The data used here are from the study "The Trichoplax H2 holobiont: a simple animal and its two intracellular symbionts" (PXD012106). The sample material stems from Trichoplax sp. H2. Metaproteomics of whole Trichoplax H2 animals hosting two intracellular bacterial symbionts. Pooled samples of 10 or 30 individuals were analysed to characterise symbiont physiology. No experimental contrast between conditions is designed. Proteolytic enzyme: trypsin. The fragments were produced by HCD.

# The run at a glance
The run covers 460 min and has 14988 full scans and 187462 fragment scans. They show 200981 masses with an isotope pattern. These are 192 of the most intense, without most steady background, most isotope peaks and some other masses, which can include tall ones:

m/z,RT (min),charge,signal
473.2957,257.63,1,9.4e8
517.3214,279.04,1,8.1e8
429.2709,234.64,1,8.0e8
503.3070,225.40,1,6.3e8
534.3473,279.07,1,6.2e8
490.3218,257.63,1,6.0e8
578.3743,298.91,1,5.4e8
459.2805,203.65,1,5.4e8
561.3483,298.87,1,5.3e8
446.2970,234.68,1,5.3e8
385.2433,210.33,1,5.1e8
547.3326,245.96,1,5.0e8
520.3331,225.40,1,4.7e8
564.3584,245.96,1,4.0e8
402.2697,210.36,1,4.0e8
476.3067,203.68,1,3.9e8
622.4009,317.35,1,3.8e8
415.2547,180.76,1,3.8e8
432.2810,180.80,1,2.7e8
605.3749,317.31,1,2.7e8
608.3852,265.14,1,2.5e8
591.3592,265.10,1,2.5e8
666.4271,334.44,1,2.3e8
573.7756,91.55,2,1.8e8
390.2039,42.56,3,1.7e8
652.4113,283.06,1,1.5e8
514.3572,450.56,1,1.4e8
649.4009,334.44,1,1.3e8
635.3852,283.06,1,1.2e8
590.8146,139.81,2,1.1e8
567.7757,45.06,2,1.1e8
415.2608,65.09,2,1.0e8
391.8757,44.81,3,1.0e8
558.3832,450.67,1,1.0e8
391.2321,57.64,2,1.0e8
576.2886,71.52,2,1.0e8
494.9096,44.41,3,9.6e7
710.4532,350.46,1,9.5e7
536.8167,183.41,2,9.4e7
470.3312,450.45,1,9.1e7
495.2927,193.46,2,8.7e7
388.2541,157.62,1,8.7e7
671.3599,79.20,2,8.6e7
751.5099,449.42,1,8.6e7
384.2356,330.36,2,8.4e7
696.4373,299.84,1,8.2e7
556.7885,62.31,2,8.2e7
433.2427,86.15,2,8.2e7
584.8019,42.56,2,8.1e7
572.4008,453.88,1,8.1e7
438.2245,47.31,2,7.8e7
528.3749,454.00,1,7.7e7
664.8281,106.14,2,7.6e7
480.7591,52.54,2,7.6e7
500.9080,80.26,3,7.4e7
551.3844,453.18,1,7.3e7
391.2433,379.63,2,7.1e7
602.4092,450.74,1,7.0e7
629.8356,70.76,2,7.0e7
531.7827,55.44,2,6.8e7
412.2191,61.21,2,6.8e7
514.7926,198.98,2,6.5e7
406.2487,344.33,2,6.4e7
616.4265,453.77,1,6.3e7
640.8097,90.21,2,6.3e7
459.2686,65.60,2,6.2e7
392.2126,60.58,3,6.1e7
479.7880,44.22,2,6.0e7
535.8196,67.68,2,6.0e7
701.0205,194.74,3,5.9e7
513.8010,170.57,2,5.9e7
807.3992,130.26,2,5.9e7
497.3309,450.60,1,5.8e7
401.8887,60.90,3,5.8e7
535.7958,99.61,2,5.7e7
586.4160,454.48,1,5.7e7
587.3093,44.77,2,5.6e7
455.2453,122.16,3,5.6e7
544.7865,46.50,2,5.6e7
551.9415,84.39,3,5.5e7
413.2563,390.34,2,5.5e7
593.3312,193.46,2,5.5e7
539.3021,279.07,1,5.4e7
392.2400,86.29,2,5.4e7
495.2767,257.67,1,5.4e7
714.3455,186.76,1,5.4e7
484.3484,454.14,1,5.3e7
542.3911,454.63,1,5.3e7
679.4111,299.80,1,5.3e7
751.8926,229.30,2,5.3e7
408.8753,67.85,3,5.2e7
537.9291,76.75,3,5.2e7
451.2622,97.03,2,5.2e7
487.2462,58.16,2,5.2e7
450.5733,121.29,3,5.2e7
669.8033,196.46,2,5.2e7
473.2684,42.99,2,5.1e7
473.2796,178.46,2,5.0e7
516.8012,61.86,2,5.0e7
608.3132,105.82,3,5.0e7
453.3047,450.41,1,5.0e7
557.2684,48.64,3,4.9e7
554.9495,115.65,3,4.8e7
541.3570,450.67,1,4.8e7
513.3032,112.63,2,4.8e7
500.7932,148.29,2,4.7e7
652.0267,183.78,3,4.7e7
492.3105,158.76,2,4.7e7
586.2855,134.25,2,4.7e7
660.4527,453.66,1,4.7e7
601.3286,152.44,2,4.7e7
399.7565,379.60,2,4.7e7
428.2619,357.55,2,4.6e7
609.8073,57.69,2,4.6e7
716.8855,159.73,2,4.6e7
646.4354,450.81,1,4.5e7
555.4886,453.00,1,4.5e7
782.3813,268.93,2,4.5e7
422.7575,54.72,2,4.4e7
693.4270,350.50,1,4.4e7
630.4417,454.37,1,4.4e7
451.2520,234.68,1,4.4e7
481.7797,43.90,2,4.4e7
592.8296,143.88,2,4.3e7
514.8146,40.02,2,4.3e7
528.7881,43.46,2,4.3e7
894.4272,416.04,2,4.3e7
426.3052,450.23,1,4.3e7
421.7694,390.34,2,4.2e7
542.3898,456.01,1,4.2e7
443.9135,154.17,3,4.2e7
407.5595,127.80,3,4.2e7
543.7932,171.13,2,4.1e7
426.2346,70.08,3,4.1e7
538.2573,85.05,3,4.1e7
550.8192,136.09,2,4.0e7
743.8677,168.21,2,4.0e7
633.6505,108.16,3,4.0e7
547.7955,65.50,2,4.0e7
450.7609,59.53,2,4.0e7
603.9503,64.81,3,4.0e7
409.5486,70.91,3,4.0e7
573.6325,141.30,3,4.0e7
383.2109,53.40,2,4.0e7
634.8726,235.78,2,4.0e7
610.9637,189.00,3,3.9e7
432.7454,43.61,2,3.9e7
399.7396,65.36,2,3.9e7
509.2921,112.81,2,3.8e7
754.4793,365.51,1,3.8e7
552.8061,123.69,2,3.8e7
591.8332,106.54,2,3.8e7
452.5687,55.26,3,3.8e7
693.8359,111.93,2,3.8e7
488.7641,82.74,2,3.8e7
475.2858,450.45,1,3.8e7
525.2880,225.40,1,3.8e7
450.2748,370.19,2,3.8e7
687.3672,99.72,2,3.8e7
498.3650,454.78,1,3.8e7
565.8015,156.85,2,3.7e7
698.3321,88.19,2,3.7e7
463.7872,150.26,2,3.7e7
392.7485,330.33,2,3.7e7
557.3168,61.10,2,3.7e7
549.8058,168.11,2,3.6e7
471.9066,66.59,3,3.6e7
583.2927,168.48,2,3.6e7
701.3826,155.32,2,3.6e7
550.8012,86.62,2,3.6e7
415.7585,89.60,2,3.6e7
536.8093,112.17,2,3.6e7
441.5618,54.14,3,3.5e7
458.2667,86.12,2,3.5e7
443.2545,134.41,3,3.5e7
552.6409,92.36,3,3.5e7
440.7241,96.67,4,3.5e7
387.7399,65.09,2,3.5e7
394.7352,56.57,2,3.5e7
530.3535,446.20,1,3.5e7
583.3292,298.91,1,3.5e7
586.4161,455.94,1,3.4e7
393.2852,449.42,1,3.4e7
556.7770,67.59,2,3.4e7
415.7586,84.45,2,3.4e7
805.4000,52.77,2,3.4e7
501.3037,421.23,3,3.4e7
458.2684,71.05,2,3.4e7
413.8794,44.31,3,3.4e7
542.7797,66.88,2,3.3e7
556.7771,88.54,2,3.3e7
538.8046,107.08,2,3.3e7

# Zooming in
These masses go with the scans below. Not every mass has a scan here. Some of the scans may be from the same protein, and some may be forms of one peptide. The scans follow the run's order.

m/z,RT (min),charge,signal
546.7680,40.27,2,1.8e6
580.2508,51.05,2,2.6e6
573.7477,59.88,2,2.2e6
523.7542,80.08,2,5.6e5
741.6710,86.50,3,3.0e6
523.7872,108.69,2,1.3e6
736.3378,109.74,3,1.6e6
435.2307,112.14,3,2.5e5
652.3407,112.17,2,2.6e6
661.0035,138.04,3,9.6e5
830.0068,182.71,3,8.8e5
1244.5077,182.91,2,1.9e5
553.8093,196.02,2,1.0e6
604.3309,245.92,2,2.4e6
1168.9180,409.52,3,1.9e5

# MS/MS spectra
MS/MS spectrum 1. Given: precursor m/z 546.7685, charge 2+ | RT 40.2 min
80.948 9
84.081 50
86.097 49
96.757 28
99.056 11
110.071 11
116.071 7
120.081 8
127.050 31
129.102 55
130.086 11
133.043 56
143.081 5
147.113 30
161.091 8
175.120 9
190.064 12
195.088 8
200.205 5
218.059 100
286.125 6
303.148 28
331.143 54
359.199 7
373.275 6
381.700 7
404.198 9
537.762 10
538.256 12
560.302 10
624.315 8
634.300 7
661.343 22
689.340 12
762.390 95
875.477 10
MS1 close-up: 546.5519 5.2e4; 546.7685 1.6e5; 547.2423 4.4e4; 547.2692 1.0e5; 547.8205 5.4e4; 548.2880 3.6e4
First choice: C[+57.0215]GITTRPC[+57.0215]K
Match confidence: very high, 99%
Not ruled out: none in contention
Protein: MAM domain-containing protein (TRIADDRAFT_59475, B3S5U1, Trichoplax adhaerens)
Labelled peaks:
84.081,imm(K-NH3)
86.097,imm(L/I)
129.102,y1-H2O
130.086,y1-NH3
133.043,a1
147.113,y1
190.064,a2
218.059,b2
303.148,a3
331.143,b3
381.700,y6++
404.198,y3
537.762,precursor-H2O++
538.256,precursor-NH3++
560.302,y4
661.343,y5
689.340,b6
762.390,y6
875.477,y7

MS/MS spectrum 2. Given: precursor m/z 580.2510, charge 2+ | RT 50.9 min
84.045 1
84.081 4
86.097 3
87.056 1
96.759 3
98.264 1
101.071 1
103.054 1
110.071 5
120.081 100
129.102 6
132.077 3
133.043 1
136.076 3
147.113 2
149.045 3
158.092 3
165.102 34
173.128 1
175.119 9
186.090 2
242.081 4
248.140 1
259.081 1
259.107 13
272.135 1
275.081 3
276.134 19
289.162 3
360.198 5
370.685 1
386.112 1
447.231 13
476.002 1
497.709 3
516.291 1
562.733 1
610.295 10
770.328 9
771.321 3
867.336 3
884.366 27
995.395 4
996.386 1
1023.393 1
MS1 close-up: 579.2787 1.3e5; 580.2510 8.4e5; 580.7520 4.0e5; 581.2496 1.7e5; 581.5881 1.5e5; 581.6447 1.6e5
First choice: FQNC[+57.0215]YSANR
Match confidence: very high, 99%
Not ruled out: none in contention
Protein: MAM domain-containing protein (TRIADDRAFT_59475, B3S5U1, Trichoplax adhaerens)
Labelled peaks:
84.045,imm(Q-NH3)
87.056,imm(N)
101.071,imm(Q)
120.081,imm(F)
133.043,imm(C(cam))
136.076,imm(Y)
158.092,y1-NH3
175.119,y1
248.140,a2
259.107,b2-NH3
272.135,y2-NH3
275.081,NC[+57.0215] internal
276.134,b2
289.162,y2
360.198,y3
447.231,y4
497.709,y8-H2O++
610.295,y5
770.328,y6
867.336,y7-NH3
884.366,y7
995.395,y8-NH3

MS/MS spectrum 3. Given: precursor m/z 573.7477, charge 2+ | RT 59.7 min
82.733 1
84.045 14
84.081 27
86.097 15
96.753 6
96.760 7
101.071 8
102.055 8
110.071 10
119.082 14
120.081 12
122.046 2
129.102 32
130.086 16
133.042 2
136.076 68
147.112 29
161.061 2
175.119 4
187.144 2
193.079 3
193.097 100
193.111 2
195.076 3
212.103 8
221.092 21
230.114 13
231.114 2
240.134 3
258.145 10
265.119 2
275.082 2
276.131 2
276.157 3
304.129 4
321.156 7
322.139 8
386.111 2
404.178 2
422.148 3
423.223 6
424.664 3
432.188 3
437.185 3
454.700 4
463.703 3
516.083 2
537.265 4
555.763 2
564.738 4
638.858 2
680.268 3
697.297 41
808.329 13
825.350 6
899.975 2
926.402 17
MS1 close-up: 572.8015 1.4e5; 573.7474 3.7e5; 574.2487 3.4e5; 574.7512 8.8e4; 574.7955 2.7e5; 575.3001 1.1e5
First choice: GYTQC[+57.0215]NFEK
Match confidence: very high, 99%
Not ruled out: none in contention
Protein: MAM domain-containing protein (TRIADDRAFT_59475, B3S5U1, Trichoplax adhaerens)
Labelled peaks:
84.045,imm(E-H2O)
84.081,imm(K-NH3)
101.071,imm(Q)
102.055,imm(E)
120.081,imm(F)
129.102,y1-H2O
130.086,y1-NH3
133.042,imm(C(cam))
136.076,imm(Y)
147.112,y1
193.097,a2
212.103,TQ-H2O internal
221.092,b2
230.114,TQ internal
258.145,y2-H2O
265.119,YT internal
275.082,C[+57.0215]N internal
276.157,y2
304.129,b3-H2O
322.139,b3
404.178,y6-H2O++
422.148,C[+57.0215]NF internal
423.223,y3
432.188,b4-H2O
454.700,y7-H2O++
463.703,y7++
537.265,y4
564.738,precursor-H2O++
680.268,y5-NH3
697.297,y5
808.329,y6-NH3
825.350,y6
926.402,y7

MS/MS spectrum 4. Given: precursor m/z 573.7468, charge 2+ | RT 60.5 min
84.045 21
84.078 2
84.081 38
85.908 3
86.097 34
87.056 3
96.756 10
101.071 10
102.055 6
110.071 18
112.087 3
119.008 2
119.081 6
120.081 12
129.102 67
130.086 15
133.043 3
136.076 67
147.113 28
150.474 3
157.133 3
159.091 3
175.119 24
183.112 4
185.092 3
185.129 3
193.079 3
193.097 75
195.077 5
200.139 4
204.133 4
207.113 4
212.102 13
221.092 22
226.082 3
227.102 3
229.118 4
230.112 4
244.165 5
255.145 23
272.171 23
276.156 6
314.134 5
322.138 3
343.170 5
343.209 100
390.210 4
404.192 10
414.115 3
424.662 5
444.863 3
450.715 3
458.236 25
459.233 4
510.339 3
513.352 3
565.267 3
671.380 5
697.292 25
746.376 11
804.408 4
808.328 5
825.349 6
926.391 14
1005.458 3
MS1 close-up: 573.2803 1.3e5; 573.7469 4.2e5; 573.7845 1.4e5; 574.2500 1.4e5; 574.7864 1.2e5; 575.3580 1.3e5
The same precursor as scan 3. Shared peaks include scan 3's b2, b3, y1, y2, y5, y6 and y7.
First choice: GYTQC[+57.0215]NFEK
Match confidence: very high, 99%
Not ruled out: none in contention
Protein: MAM domain-containing protein (TRIADDRAFT_59475, B3S5U1, Trichoplax adhaerens)
Labelled peaks:
84.045,imm(E-H2O)
84.081,imm(K-NH3)
87.056,imm(N)
101.071,imm(Q)
102.055,imm(E)
120.081,imm(F)
129.102,y1-H2O
130.086,y1-NH3
133.043,imm(C(cam))
136.076,imm(Y)
147.113,y1
193.097,a2
221.092,b2
276.156,y2
322.138,b3
697.292,y5
808.328,y6-NH3
825.349,y6
926.391,y7

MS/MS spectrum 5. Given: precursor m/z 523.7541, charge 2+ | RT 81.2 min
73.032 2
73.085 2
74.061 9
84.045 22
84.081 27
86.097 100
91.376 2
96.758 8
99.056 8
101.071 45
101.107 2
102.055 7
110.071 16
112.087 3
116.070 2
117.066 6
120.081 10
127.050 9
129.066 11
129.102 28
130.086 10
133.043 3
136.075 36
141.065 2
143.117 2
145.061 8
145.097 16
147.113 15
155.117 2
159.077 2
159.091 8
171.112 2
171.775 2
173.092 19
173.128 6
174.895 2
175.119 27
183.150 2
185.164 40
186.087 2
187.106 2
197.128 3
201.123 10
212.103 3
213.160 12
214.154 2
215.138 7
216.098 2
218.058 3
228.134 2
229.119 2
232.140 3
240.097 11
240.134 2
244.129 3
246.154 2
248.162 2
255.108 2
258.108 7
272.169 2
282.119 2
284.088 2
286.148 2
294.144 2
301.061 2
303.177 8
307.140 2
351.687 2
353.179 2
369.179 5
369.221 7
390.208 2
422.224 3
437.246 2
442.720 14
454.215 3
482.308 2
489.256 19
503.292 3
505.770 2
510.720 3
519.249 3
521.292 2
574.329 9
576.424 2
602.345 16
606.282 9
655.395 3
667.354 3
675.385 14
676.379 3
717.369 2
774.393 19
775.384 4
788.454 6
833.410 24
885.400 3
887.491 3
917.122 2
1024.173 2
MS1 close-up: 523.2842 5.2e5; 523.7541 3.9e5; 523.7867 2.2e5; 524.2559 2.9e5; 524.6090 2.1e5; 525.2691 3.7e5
First choice: GSQGDIWQR
Match confidence: very high, 99%
Not ruled out: none in contention
Protein: MAM domain-containing protein (TRIADDRAFT_59475, B3S5U1, Trichoplax adhaerens)
Labelled peaks:
84.045,imm(Q-NH3)
86.097,imm(L/I)
101.071,imm(Q)
112.087,imm(R-NH3)
117.066,a2
127.050,b2-H2O
145.061,b2
159.091,imm(W)
175.119,y1
255.108,b3-H2O
286.148,y2-NH3
303.177,y2
442.720,y7-H2O++
489.256,y3
602.345,y4
717.369,y5
774.393,y6

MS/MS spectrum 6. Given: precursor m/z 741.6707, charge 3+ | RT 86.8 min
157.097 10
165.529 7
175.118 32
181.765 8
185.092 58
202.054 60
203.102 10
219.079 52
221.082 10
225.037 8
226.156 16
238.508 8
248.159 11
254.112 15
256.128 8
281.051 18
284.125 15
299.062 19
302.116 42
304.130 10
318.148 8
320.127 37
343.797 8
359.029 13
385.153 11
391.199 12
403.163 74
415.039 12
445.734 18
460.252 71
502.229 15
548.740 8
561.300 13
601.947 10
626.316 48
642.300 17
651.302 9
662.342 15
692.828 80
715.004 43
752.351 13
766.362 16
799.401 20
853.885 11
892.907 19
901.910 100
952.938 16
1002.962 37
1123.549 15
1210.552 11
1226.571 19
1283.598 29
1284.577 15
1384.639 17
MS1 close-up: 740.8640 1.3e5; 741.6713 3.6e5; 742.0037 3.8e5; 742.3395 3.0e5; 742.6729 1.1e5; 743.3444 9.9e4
First choice: AM[+15.9949]TTPSSFTGPTNDHTTPSTR
Match confidence: very high, 99%
Not ruled out: none in contention
Protein: MAM domain-containing protein (TRIADDRAFT_59475, B3S5U1, Trichoplax adhaerens)
Labelled peaks:
157.097,PS-CO internal
175.118,y1
185.092,PS internal
203.102,TT internal
219.079,b2
256.128,b3-CH4SO
302.116,b3-H2O
320.127,b3
391.199,y7-H2O++
403.163,b4-H2O
460.252,y4
561.300,y5
642.300,y12++
662.342,y6
692.828,y13++
766.362,y14++
799.401,y7
892.907,y17-H2O++
901.910,y17++
1002.962,y19++
1226.571,y11
1283.598,y12
1384.639,y13

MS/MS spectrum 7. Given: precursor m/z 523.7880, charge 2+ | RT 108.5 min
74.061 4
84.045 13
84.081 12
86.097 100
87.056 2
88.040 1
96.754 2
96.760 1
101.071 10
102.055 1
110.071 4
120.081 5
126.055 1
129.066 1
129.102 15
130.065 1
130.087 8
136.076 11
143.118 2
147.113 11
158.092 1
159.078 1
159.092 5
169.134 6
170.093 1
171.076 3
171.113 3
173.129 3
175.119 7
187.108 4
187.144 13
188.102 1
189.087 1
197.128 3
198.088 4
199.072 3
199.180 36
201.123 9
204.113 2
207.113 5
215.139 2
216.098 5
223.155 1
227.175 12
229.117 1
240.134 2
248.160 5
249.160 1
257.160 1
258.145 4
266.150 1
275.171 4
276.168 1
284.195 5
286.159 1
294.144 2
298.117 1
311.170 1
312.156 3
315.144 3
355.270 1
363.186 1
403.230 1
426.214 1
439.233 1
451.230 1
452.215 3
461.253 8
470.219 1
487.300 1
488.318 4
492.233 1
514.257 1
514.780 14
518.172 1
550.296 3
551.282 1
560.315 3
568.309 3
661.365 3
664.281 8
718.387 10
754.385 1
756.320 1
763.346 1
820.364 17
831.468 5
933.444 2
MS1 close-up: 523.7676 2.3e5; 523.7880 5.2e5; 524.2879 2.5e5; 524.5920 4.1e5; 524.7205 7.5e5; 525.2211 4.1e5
First choice: QSLGTVWQK
Match confidence: high, 90%
Not ruled out: none in contention
Protein: MAM domain-containing protein (TRIADDRAFT_59475, B3S5U1, Trichoplax adhaerens)
Labelled peaks:
74.061,imm(T)
84.045,imm(Q-NH3)
84.081,imm(K-NH3)
86.097,imm(L/I)
101.071,a1
129.102,y1-H2O
130.087,y1-NH3
143.118,LG-CO internal
147.113,y1
159.078,GT internal
159.092,imm(W)
171.113,LG internal
173.129,SL-CO internal
188.102,a2
198.088,b2-H2O
199.072,b2-NH3
201.123,SL internal
216.098,b2
257.160,y2-H2O
258.145,y2-NH3
275.171,y2
311.170,b3-H2O
312.156,b3-NH3
315.144,WQ internal
461.253,y3
470.219,b5-NH3
514.780,precursor-H2O++
560.315,y4
568.309,b6-H2O
661.365,y5
718.387,y6
754.385,b7-H2O
831.468,y7
Likely co-fragmented peptide: ILGVGDEDTK [z=2] - b2 227.175, y2 248.160, b3 284.195, y3 363.186, y6 664.281, y7 763.346, y8 820.364, y9 933.444

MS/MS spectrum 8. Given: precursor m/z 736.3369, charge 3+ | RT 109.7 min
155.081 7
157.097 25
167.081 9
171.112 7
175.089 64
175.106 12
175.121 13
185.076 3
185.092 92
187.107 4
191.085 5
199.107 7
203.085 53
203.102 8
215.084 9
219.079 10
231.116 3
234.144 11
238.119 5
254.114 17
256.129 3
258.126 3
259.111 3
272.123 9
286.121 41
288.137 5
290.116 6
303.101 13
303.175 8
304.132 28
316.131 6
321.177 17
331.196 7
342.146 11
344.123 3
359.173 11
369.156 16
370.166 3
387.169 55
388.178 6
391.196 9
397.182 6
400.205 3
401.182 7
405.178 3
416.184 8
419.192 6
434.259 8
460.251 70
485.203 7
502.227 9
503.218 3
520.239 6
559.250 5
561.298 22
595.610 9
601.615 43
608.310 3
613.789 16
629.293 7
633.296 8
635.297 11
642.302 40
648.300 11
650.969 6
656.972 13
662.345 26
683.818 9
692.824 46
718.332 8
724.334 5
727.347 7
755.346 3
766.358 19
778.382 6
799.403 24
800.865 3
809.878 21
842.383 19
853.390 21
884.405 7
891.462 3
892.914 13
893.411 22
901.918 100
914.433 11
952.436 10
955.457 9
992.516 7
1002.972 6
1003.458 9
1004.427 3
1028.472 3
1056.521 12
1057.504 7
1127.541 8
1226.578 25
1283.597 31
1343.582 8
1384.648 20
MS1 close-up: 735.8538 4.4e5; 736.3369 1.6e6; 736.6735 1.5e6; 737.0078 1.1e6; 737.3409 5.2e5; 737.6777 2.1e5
Compared with scan 6, the neutral mass is about 16.00 Da lighter. The peaks in common include scan 6's y11, y12, y12++, y13, y13++, y14++, y17++ and y19++. Shifted by that mass: that scan's b2 to 203.085, b3 to 304.132.
First choice: AMTTPSSFTGPTNDHTTPSTR
Match confidence: very high, 99%
Not ruled out: none in contention
Protein: MAM domain-containing protein (TRIADDRAFT_59475, B3S5U1, Trichoplax adhaerens)
Labelled peaks:
155.081,GP internal
157.097,PS-CO internal
167.081,PS-H2O internal
171.112,TP-CO internal
175.089,a2
175.106,TT-CO internal
175.121,y1
185.076,b2-H2O
185.092,PS internal
199.107,TP internal
203.085,b2
203.102,TT internal
238.119,TGP-H2O internal
254.114,PSS-H2O internal
256.129,TGP internal
272.123,PSS internal
286.121,b3-H2O
304.132,b3
387.169,b4-H2O
391.196,y7-H2O++
400.205,y7++
405.178,b4
419.192,PSSF internal
460.251,y4
502.227,b5
520.239,PSSFT internal
561.298,y5
613.789,y11++
633.296,y12-H2O++
635.297,y18+++
642.302,y12++
662.345,y6
683.818,y13-H2O++
692.824,y13++
766.358,y14++
799.403,y7
800.865,y15-H2O++
809.878,y15++
853.390,y16++
892.914,y17-H2O++
893.411,y17-NH3++
901.918,y17++
914.433,y8
952.436,y18++
1002.972,y19++
1028.472,y9
1226.578,y11
1283.597,y12
1384.648,y13

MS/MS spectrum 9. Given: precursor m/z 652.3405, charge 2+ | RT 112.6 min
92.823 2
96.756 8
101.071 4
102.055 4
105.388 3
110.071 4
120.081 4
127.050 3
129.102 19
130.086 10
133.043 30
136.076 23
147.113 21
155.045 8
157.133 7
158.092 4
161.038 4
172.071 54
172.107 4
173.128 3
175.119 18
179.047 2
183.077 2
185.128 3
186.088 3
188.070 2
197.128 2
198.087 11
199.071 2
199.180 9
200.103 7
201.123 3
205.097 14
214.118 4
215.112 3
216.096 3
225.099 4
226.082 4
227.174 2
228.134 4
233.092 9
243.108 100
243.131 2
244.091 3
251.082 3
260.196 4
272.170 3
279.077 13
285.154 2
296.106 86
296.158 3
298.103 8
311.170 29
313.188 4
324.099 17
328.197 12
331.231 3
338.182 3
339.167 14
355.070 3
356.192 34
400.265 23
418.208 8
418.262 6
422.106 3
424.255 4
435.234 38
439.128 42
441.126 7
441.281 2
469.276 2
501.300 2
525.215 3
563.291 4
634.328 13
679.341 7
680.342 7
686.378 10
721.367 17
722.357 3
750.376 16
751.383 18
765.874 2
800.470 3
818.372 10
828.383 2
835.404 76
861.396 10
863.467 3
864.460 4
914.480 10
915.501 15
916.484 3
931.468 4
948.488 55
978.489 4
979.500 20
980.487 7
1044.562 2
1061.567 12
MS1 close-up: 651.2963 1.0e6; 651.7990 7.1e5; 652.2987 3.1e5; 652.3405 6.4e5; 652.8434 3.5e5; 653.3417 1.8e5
First choice: GNALINSAQPYR
Match confidence: very high, 99%
Not ruled out: none in contention
Protein: MAM domain-containing protein (TRIADDRAFT_59475, B3S5U1, Trichoplax adhaerens)
Labelled peaks:
101.071,imm(Q)
136.076,imm(Y)
155.045,b2-NH3
157.133,AL-CO internal
158.092,y1-NH3
172.071,b2
172.107,AQ-CO internal
175.119,y1
185.128,AL internal
186.088,NA internal
199.180,LI-CO internal
200.103,AQ internal
215.112,a3
225.099,b3-H2O
226.082,b3-NH3
227.174,LI internal
228.134,IN internal
243.108,b3
328.197,a4
338.182,y2
339.167,b4-NH3
356.192,b4
418.208,y7++
435.234,y3
441.281,a5
469.276,b5
563.291,y4
634.328,y5
721.367,y6
818.372,y7-NH3
835.404,y7
931.468,y8-NH3
948.488,y8
1061.567,y9
Likely co-fragmented peptide: C[+57.0215]YDIANM[+15.9949]SAIK [z=2] - y1 147.113, y2 260.196, b2 324.099, y3 331.231, y4 418.262, b3 439.128, y6 679.341, y7 750.376, y8 863.467, y9 978.489

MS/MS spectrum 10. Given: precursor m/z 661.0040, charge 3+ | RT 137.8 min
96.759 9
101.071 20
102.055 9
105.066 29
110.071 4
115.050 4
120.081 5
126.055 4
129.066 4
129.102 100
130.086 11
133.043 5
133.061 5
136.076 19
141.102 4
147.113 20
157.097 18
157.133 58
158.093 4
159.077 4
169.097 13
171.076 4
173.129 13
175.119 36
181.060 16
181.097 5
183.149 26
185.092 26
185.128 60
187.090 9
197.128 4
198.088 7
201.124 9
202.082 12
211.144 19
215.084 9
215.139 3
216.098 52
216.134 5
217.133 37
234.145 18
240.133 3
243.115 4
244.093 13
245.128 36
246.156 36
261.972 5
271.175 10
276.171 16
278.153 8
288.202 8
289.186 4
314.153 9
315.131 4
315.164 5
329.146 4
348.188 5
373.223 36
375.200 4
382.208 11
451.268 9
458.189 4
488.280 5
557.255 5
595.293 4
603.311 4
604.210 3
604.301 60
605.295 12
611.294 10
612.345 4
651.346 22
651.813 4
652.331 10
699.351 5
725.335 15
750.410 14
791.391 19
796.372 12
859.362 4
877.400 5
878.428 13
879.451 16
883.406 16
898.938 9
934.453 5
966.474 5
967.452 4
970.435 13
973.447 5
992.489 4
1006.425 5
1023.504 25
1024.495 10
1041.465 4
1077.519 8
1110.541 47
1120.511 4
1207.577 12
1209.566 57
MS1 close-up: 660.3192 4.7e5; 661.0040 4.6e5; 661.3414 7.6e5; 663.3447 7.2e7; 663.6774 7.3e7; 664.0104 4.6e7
First choice: IASQPFKPAASSANC[+57.0215]YLR
Match confidence: very high, 99%
Not ruled out: none in contention
Protein: MAM domain-containing protein (TRIADDRAFT_59475, B3S5U1, Trichoplax adhaerens)
Labelled peaks:
101.071,imm(Q)
120.081,imm(F)
133.043,imm(C(cam))
136.076,imm(Y)
157.133,a2
158.093,y1-NH3
175.119,y1
185.128,b2
240.133,PAA internal
271.175,y2-NH3
288.202,y2
373.223,PFK internal
382.208,b4-H2O
451.268,y3
605.295,y11++
611.294,y4
612.345,PFKPAA internal
725.335,y5
791.391,y14++
796.372,y6
883.406,y7
898.938,y16++
934.453,y17++
970.435,y8
1041.465,y9
1209.566,y11
Likely co-fragmented peptide: IPSGSEVYIEAR [z=2] - b2 211.144, y2 246.156, y3 375.200, y4 488.280, y5 651.346, y6 750.410, y7 879.451, y9 1023.504, y10 1110.541

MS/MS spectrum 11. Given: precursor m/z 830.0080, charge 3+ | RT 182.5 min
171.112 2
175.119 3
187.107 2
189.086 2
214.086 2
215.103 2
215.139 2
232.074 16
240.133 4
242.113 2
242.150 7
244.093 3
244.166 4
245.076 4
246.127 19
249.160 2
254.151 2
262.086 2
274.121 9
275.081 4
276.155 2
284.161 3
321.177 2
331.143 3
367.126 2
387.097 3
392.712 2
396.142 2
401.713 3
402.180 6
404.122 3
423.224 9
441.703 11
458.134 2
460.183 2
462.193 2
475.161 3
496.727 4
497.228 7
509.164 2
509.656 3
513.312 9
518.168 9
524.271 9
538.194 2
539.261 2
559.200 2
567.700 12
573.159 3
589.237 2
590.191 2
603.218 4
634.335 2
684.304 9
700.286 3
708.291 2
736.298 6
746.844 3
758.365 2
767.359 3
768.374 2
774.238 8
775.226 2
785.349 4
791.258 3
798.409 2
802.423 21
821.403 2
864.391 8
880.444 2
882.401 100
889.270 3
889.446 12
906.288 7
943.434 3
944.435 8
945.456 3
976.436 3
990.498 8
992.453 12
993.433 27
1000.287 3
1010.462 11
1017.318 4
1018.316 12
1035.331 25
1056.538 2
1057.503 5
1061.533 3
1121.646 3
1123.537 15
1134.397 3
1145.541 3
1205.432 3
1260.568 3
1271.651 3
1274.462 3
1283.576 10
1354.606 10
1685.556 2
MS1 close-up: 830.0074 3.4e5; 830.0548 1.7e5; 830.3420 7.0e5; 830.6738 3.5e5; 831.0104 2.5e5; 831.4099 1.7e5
First choice: QDC[+57.0215]ADNSDEVAC[+57.0215]IQPTC[+57.0215]TFEK
Match confidence: very high, 99%
Not ruled out: none in contention
Protein: MAM domain-containing protein (TRIADDRAFT_59475, B3S5U1, Trichoplax adhaerens)
Labelled peaks:
171.112,VA internal
232.074,C[+57.0215]A internal
242.150,IQ internal
244.093,b2
245.076,DE internal
246.127,C[+57.0215]I-CO internal
262.086,TC[+57.0215] internal
274.121,C[+57.0215]I internal
276.155,y2
331.143,VAC[+57.0215] internal
387.097,b3-NH3
402.180,C[+57.0215]IQ internal
404.122,b3
423.224,y3
441.703,y7++
458.134,b4-NH3
460.183,EVAC[+57.0215] internal
475.161,b4
496.727,y8-H2O++
524.271,y4
538.194,C[+57.0215]TFE internal
573.159,b5-NH3
590.191,b5
684.304,y5
736.298,PTC[+57.0215]TFE internal
774.238,b7-NH3
785.349,y6
791.258,b7
864.391,y7-H2O
882.401,y7
889.270,b8-NH3
906.288,b8
992.453,y8-H2O
993.433,y8-NH3
1010.462,y8
1017.318,b9-H2O
1018.316,b9-NH3
1035.331,b9
1123.537,y9
1134.397,b10
1205.432,b11
1283.576,y10
1354.606,y11

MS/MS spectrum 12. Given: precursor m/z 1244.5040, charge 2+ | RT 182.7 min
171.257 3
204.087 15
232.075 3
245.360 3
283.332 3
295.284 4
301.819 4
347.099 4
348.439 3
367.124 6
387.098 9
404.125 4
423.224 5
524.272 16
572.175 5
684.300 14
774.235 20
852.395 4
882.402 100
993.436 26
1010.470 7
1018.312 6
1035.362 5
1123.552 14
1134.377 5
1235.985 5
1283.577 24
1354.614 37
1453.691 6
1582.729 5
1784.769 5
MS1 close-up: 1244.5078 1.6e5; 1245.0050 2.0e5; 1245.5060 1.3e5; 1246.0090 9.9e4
Same neutral mass as scan 11, in a different charge state and at about the same time. The peaks in common include that scan's y3, y4, y5, y7, y8, y9, y10 and y11.
First choice: QDC[+57.0215]ADNSDEVAC[+57.0215]IQPTC[+57.0215]TFEK
Match confidence: very high, 99%
Not ruled out: none in contention
Protein: MAM domain-containing protein (TRIADDRAFT_59475, B3S5U1, Trichoplax adhaerens)
Labelled peaks:
232.075,C[+57.0215]A internal
387.098,b3-NH3
404.125,b3
423.224,y3
524.272,y4
572.175,b5-H2O
684.300,y5
774.235,b7-NH3
882.402,y7
993.436,y8-NH3
1010.470,y8
1018.312,b9-NH3
1123.552,y9
1235.985,precursor-NH3++
1283.577,y10
1354.614,y11
1453.691,y12
1582.729,y13
1784.769,y15

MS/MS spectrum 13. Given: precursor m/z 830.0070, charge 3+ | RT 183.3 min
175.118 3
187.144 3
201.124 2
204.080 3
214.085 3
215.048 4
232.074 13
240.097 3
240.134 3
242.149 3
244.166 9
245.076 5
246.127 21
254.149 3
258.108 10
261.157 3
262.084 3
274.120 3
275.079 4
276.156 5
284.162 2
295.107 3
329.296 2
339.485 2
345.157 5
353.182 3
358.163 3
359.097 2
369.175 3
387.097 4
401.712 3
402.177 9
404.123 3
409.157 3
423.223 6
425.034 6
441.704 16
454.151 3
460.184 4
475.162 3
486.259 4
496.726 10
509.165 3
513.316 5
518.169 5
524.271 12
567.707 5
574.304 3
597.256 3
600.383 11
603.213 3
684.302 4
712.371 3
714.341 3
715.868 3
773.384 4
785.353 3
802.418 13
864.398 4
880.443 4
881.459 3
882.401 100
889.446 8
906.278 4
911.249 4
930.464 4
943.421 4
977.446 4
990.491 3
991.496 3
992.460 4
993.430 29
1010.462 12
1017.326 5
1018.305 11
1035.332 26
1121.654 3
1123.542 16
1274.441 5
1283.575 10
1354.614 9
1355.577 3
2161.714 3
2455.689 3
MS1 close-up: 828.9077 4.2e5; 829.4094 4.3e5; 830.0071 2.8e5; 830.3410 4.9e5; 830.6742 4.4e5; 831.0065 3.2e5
Same precursor as scan 11. Shared peaks include that scan's y5, y6, y7, y7++, y8, y9, y10 and y11.
First choice: QDC[+57.0215]ADNSDEVAC[+57.0215]IQPTC[+57.0215]TFEK
Match confidence: very high, 99%
Not ruled out: none in contention
Protein: MAM domain-containing protein (TRIADDRAFT_59475, B3S5U1, Trichoplax adhaerens)
Labelled peaks:
204.080,C[+57.0215]A-CO internal
232.074,C[+57.0215]A internal
242.149,IQ internal
245.076,DE internal
246.127,C[+57.0215]I-CO internal
262.084,TC[+57.0215] internal
274.120,C[+57.0215]I internal
276.156,y2
345.157,AC[+57.0215]I internal
387.097,b3-NH3
402.177,C[+57.0215]IQ internal
404.123,b3
423.223,y3
441.704,y7++
460.184,EVAC[+57.0215] internal
475.162,b4
496.726,y8-H2O++
524.271,y4
684.302,y5
785.353,y6
864.398,y7-H2O
882.401,y7
993.430,y8-NH3
1010.462,y8
1017.326,b9-H2O
1018.305,b9-NH3
1035.332,b9
1123.542,y9
1283.575,y10
1354.614,y11

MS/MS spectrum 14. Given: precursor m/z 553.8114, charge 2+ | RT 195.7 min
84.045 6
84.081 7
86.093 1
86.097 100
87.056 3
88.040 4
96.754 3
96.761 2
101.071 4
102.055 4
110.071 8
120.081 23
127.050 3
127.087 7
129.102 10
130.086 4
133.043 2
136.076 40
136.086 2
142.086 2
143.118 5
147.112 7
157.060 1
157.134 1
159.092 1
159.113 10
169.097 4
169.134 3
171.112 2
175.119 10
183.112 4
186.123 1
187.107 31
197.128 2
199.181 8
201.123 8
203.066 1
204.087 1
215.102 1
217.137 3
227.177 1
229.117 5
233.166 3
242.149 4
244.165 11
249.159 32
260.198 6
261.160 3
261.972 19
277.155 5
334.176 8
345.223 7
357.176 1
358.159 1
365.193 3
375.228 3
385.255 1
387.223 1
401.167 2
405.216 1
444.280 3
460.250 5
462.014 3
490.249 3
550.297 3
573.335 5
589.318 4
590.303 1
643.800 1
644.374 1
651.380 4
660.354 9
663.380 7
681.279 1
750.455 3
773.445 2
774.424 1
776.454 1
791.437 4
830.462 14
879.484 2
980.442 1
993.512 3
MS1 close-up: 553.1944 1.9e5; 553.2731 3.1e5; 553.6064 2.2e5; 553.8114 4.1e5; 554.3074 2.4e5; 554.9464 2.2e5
First choice: LYGLAVDDIK
Match confidence: high, 90%
Not ruled out: none in contention
Protein: MAM domain-containing protein (TRIADDRAFT_59475, B3S5U1, Trichoplax adhaerens)
Labelled peaks:
84.081,imm(K-NH3)
86.097,imm(L/I)
88.040,imm(D)
129.102,y1-H2O
130.086,y1-NH3
136.076,imm(Y)
143.118,GL-CO internal
147.112,y1
171.112,GL internal
187.107,VD-CO internal
201.123,DI-CO internal
215.102,VD internal
229.117,DI internal
242.149,GLA internal
249.159,a2
260.198,y2
277.155,b2
334.176,b3
375.228,y3
387.223,y7++
401.167,AVDD internal
405.216,YGLA internal
490.249,y4
589.318,y5
660.354,y6
773.445,y7
830.462,y8
993.512,y9

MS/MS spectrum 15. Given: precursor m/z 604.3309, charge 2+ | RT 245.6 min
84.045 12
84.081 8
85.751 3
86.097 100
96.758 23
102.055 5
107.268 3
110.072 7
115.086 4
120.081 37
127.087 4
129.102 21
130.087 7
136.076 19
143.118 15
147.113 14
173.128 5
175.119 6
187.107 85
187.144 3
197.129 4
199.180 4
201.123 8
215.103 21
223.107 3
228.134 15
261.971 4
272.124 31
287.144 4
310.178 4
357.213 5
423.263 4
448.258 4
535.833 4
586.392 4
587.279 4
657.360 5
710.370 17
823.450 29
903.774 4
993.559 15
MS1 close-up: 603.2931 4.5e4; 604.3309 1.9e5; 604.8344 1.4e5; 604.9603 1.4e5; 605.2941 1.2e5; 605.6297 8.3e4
First choice: DVGILESALYK
Match confidence: very high, 99%
Not ruled out: none in contention
Protein: MAM domain-containing protein (TRIADDRAFT_59475, B3S5U1, Trichoplax adhaerens)
Labelled peaks:
84.045,imm(E-H2O)
84.081,imm(K-NH3)
86.097,imm(L/I)
102.055,imm(E)
129.102,y1-H2O
130.087,y1-NH3
136.076,imm(Y)
147.113,y1
187.107,a2
215.103,b2
272.124,b3
310.178,y2
423.263,y3
710.370,y6
823.450,y7
993.559,y9

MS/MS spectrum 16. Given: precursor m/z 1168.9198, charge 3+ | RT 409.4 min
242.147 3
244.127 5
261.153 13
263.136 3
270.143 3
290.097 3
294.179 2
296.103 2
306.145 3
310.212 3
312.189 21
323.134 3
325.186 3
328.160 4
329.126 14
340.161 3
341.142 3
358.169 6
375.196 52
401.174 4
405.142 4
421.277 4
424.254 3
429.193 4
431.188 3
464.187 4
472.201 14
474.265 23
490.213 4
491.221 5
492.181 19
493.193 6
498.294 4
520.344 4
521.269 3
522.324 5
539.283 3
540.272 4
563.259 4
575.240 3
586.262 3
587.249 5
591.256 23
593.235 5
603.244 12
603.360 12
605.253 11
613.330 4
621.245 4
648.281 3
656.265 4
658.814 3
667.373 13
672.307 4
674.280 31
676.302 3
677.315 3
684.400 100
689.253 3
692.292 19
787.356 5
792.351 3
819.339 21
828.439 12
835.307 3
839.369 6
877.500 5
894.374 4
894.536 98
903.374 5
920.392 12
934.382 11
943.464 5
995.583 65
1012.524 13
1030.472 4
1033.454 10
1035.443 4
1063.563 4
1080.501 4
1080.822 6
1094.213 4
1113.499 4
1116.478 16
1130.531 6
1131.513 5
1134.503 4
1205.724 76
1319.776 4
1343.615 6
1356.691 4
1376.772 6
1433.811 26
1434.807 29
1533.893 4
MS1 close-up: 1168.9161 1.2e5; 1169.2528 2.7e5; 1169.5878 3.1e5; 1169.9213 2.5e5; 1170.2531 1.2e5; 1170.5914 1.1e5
First choice: SISSDMAIDDVVFTPAC[+57.0215]YVGGNPITPLPLVNNK
Match confidence: very high, 99%
Not ruled out: none in contention
Protein: MAM domain-containing protein (TRIADDRAFT_59475, B3S5U1, Trichoplax adhaerens)
Labelled peaks:
244.127,y2-NH3
261.153,y2
263.136,YV internal
270.143,b3-H2O
290.097,SSD internal
294.179,y5++
310.212,PLV internal
312.189,PIT internal
325.186,NPI internal
328.160,VNN internal
329.126,PAC[+57.0215] internal
358.169,y3-NH3
375.196,y3
405.142,SDMA internal
421.277,PLPL internal
424.254,PLVN internal
429.193,DDVV internal
472.201,b5-H2O
474.265,y4
490.213,b5
498.294,y9++
520.344,PLPLV internal
522.324,PITPL internal
591.256,PAC[+57.0215]YV internal
603.244,b6-H2O
603.360,y11++
621.245,b6
648.281,PAC[+57.0215]YVG internal
667.373,y6-NH3
674.280,b7-H2O
684.400,y6
692.292,b7
787.356,b8-H2O
877.500,y8-NH3
894.536,y8
920.392,b9
995.583,y9
1012.524,y19++
1035.443,b10
1116.478,b11-H2O
1134.503,b11
1205.724,y11
1319.776,y12
1376.772,y13
1433.811,y14
1434.807,y14 isotope

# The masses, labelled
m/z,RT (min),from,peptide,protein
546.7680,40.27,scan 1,C[+57.0215]GITTRPC[+57.0215]K,MAM domain-containing protein (B3S5U1)
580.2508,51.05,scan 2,FQNC[+57.0215]YSANR,MAM domain-containing protein (B3S5U1)
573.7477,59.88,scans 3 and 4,GYTQC[+57.0215]NFEK,MAM domain-containing protein (B3S5U1)
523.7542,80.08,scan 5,GSQGDIWQR,MAM domain-containing protein (B3S5U1)
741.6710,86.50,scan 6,AM[+15.9949]TTPSSFTGPTNDHTTPSTR,MAM domain-containing protein (B3S5U1)
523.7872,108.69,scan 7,QSLGTVWQK,MAM domain-containing protein (B3S5U1)
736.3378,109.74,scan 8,AMTTPSSFTGPTNDHTTPSTR,MAM domain-containing protein (B3S5U1)
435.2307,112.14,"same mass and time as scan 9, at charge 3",GNALINSAQPYR,MAM domain-containing protein (B3S5U1)
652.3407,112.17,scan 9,GNALINSAQPYR,MAM domain-containing protein (B3S5U1)
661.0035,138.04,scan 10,IASQPFKPAASSANC[+57.0215]YLR,MAM domain-containing protein (B3S5U1)
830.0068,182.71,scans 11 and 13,QDC[+57.0215]ADNSDEVAC[+57.0215]IQPTC[+57.0215]TFEK,MAM domain-containing protein (B3S5U1)
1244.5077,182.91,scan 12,QDC[+57.0215]ADNSDEVAC[+57.0215]IQPTC[+57.0215]TFEK,MAM domain-containing protein (B3S5U1)
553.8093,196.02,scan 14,LYGLAVDDIK,MAM domain-containing protein (B3S5U1)
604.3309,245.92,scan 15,DVGILESALYK,MAM domain-containing protein (B3S5U1)
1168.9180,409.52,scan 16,SISSDMAIDDVVFTPAC[+57.0215]YVGGNPITPLPLVNNK,MAM domain-containing protein (B3S5U1)

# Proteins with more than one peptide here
- Scans 1, 2, 3, 4, 5, 6, 7, 8, 9, 10, 11, 12, 13, 14, 15 and 16: 12 peptides of MAM domain-containing protein (TRIADDRAFT_59475, B3S5U1, Trichoplax adhaerens). These scans cover residues 2957-2965, 3074-3082, 3172-3192, 3467-3484, 3691-3701, 3776-3794, 3860-3880, 3940-3948, 3959-3970, 3980-4012 and 4052-4060 of its 4196 residues.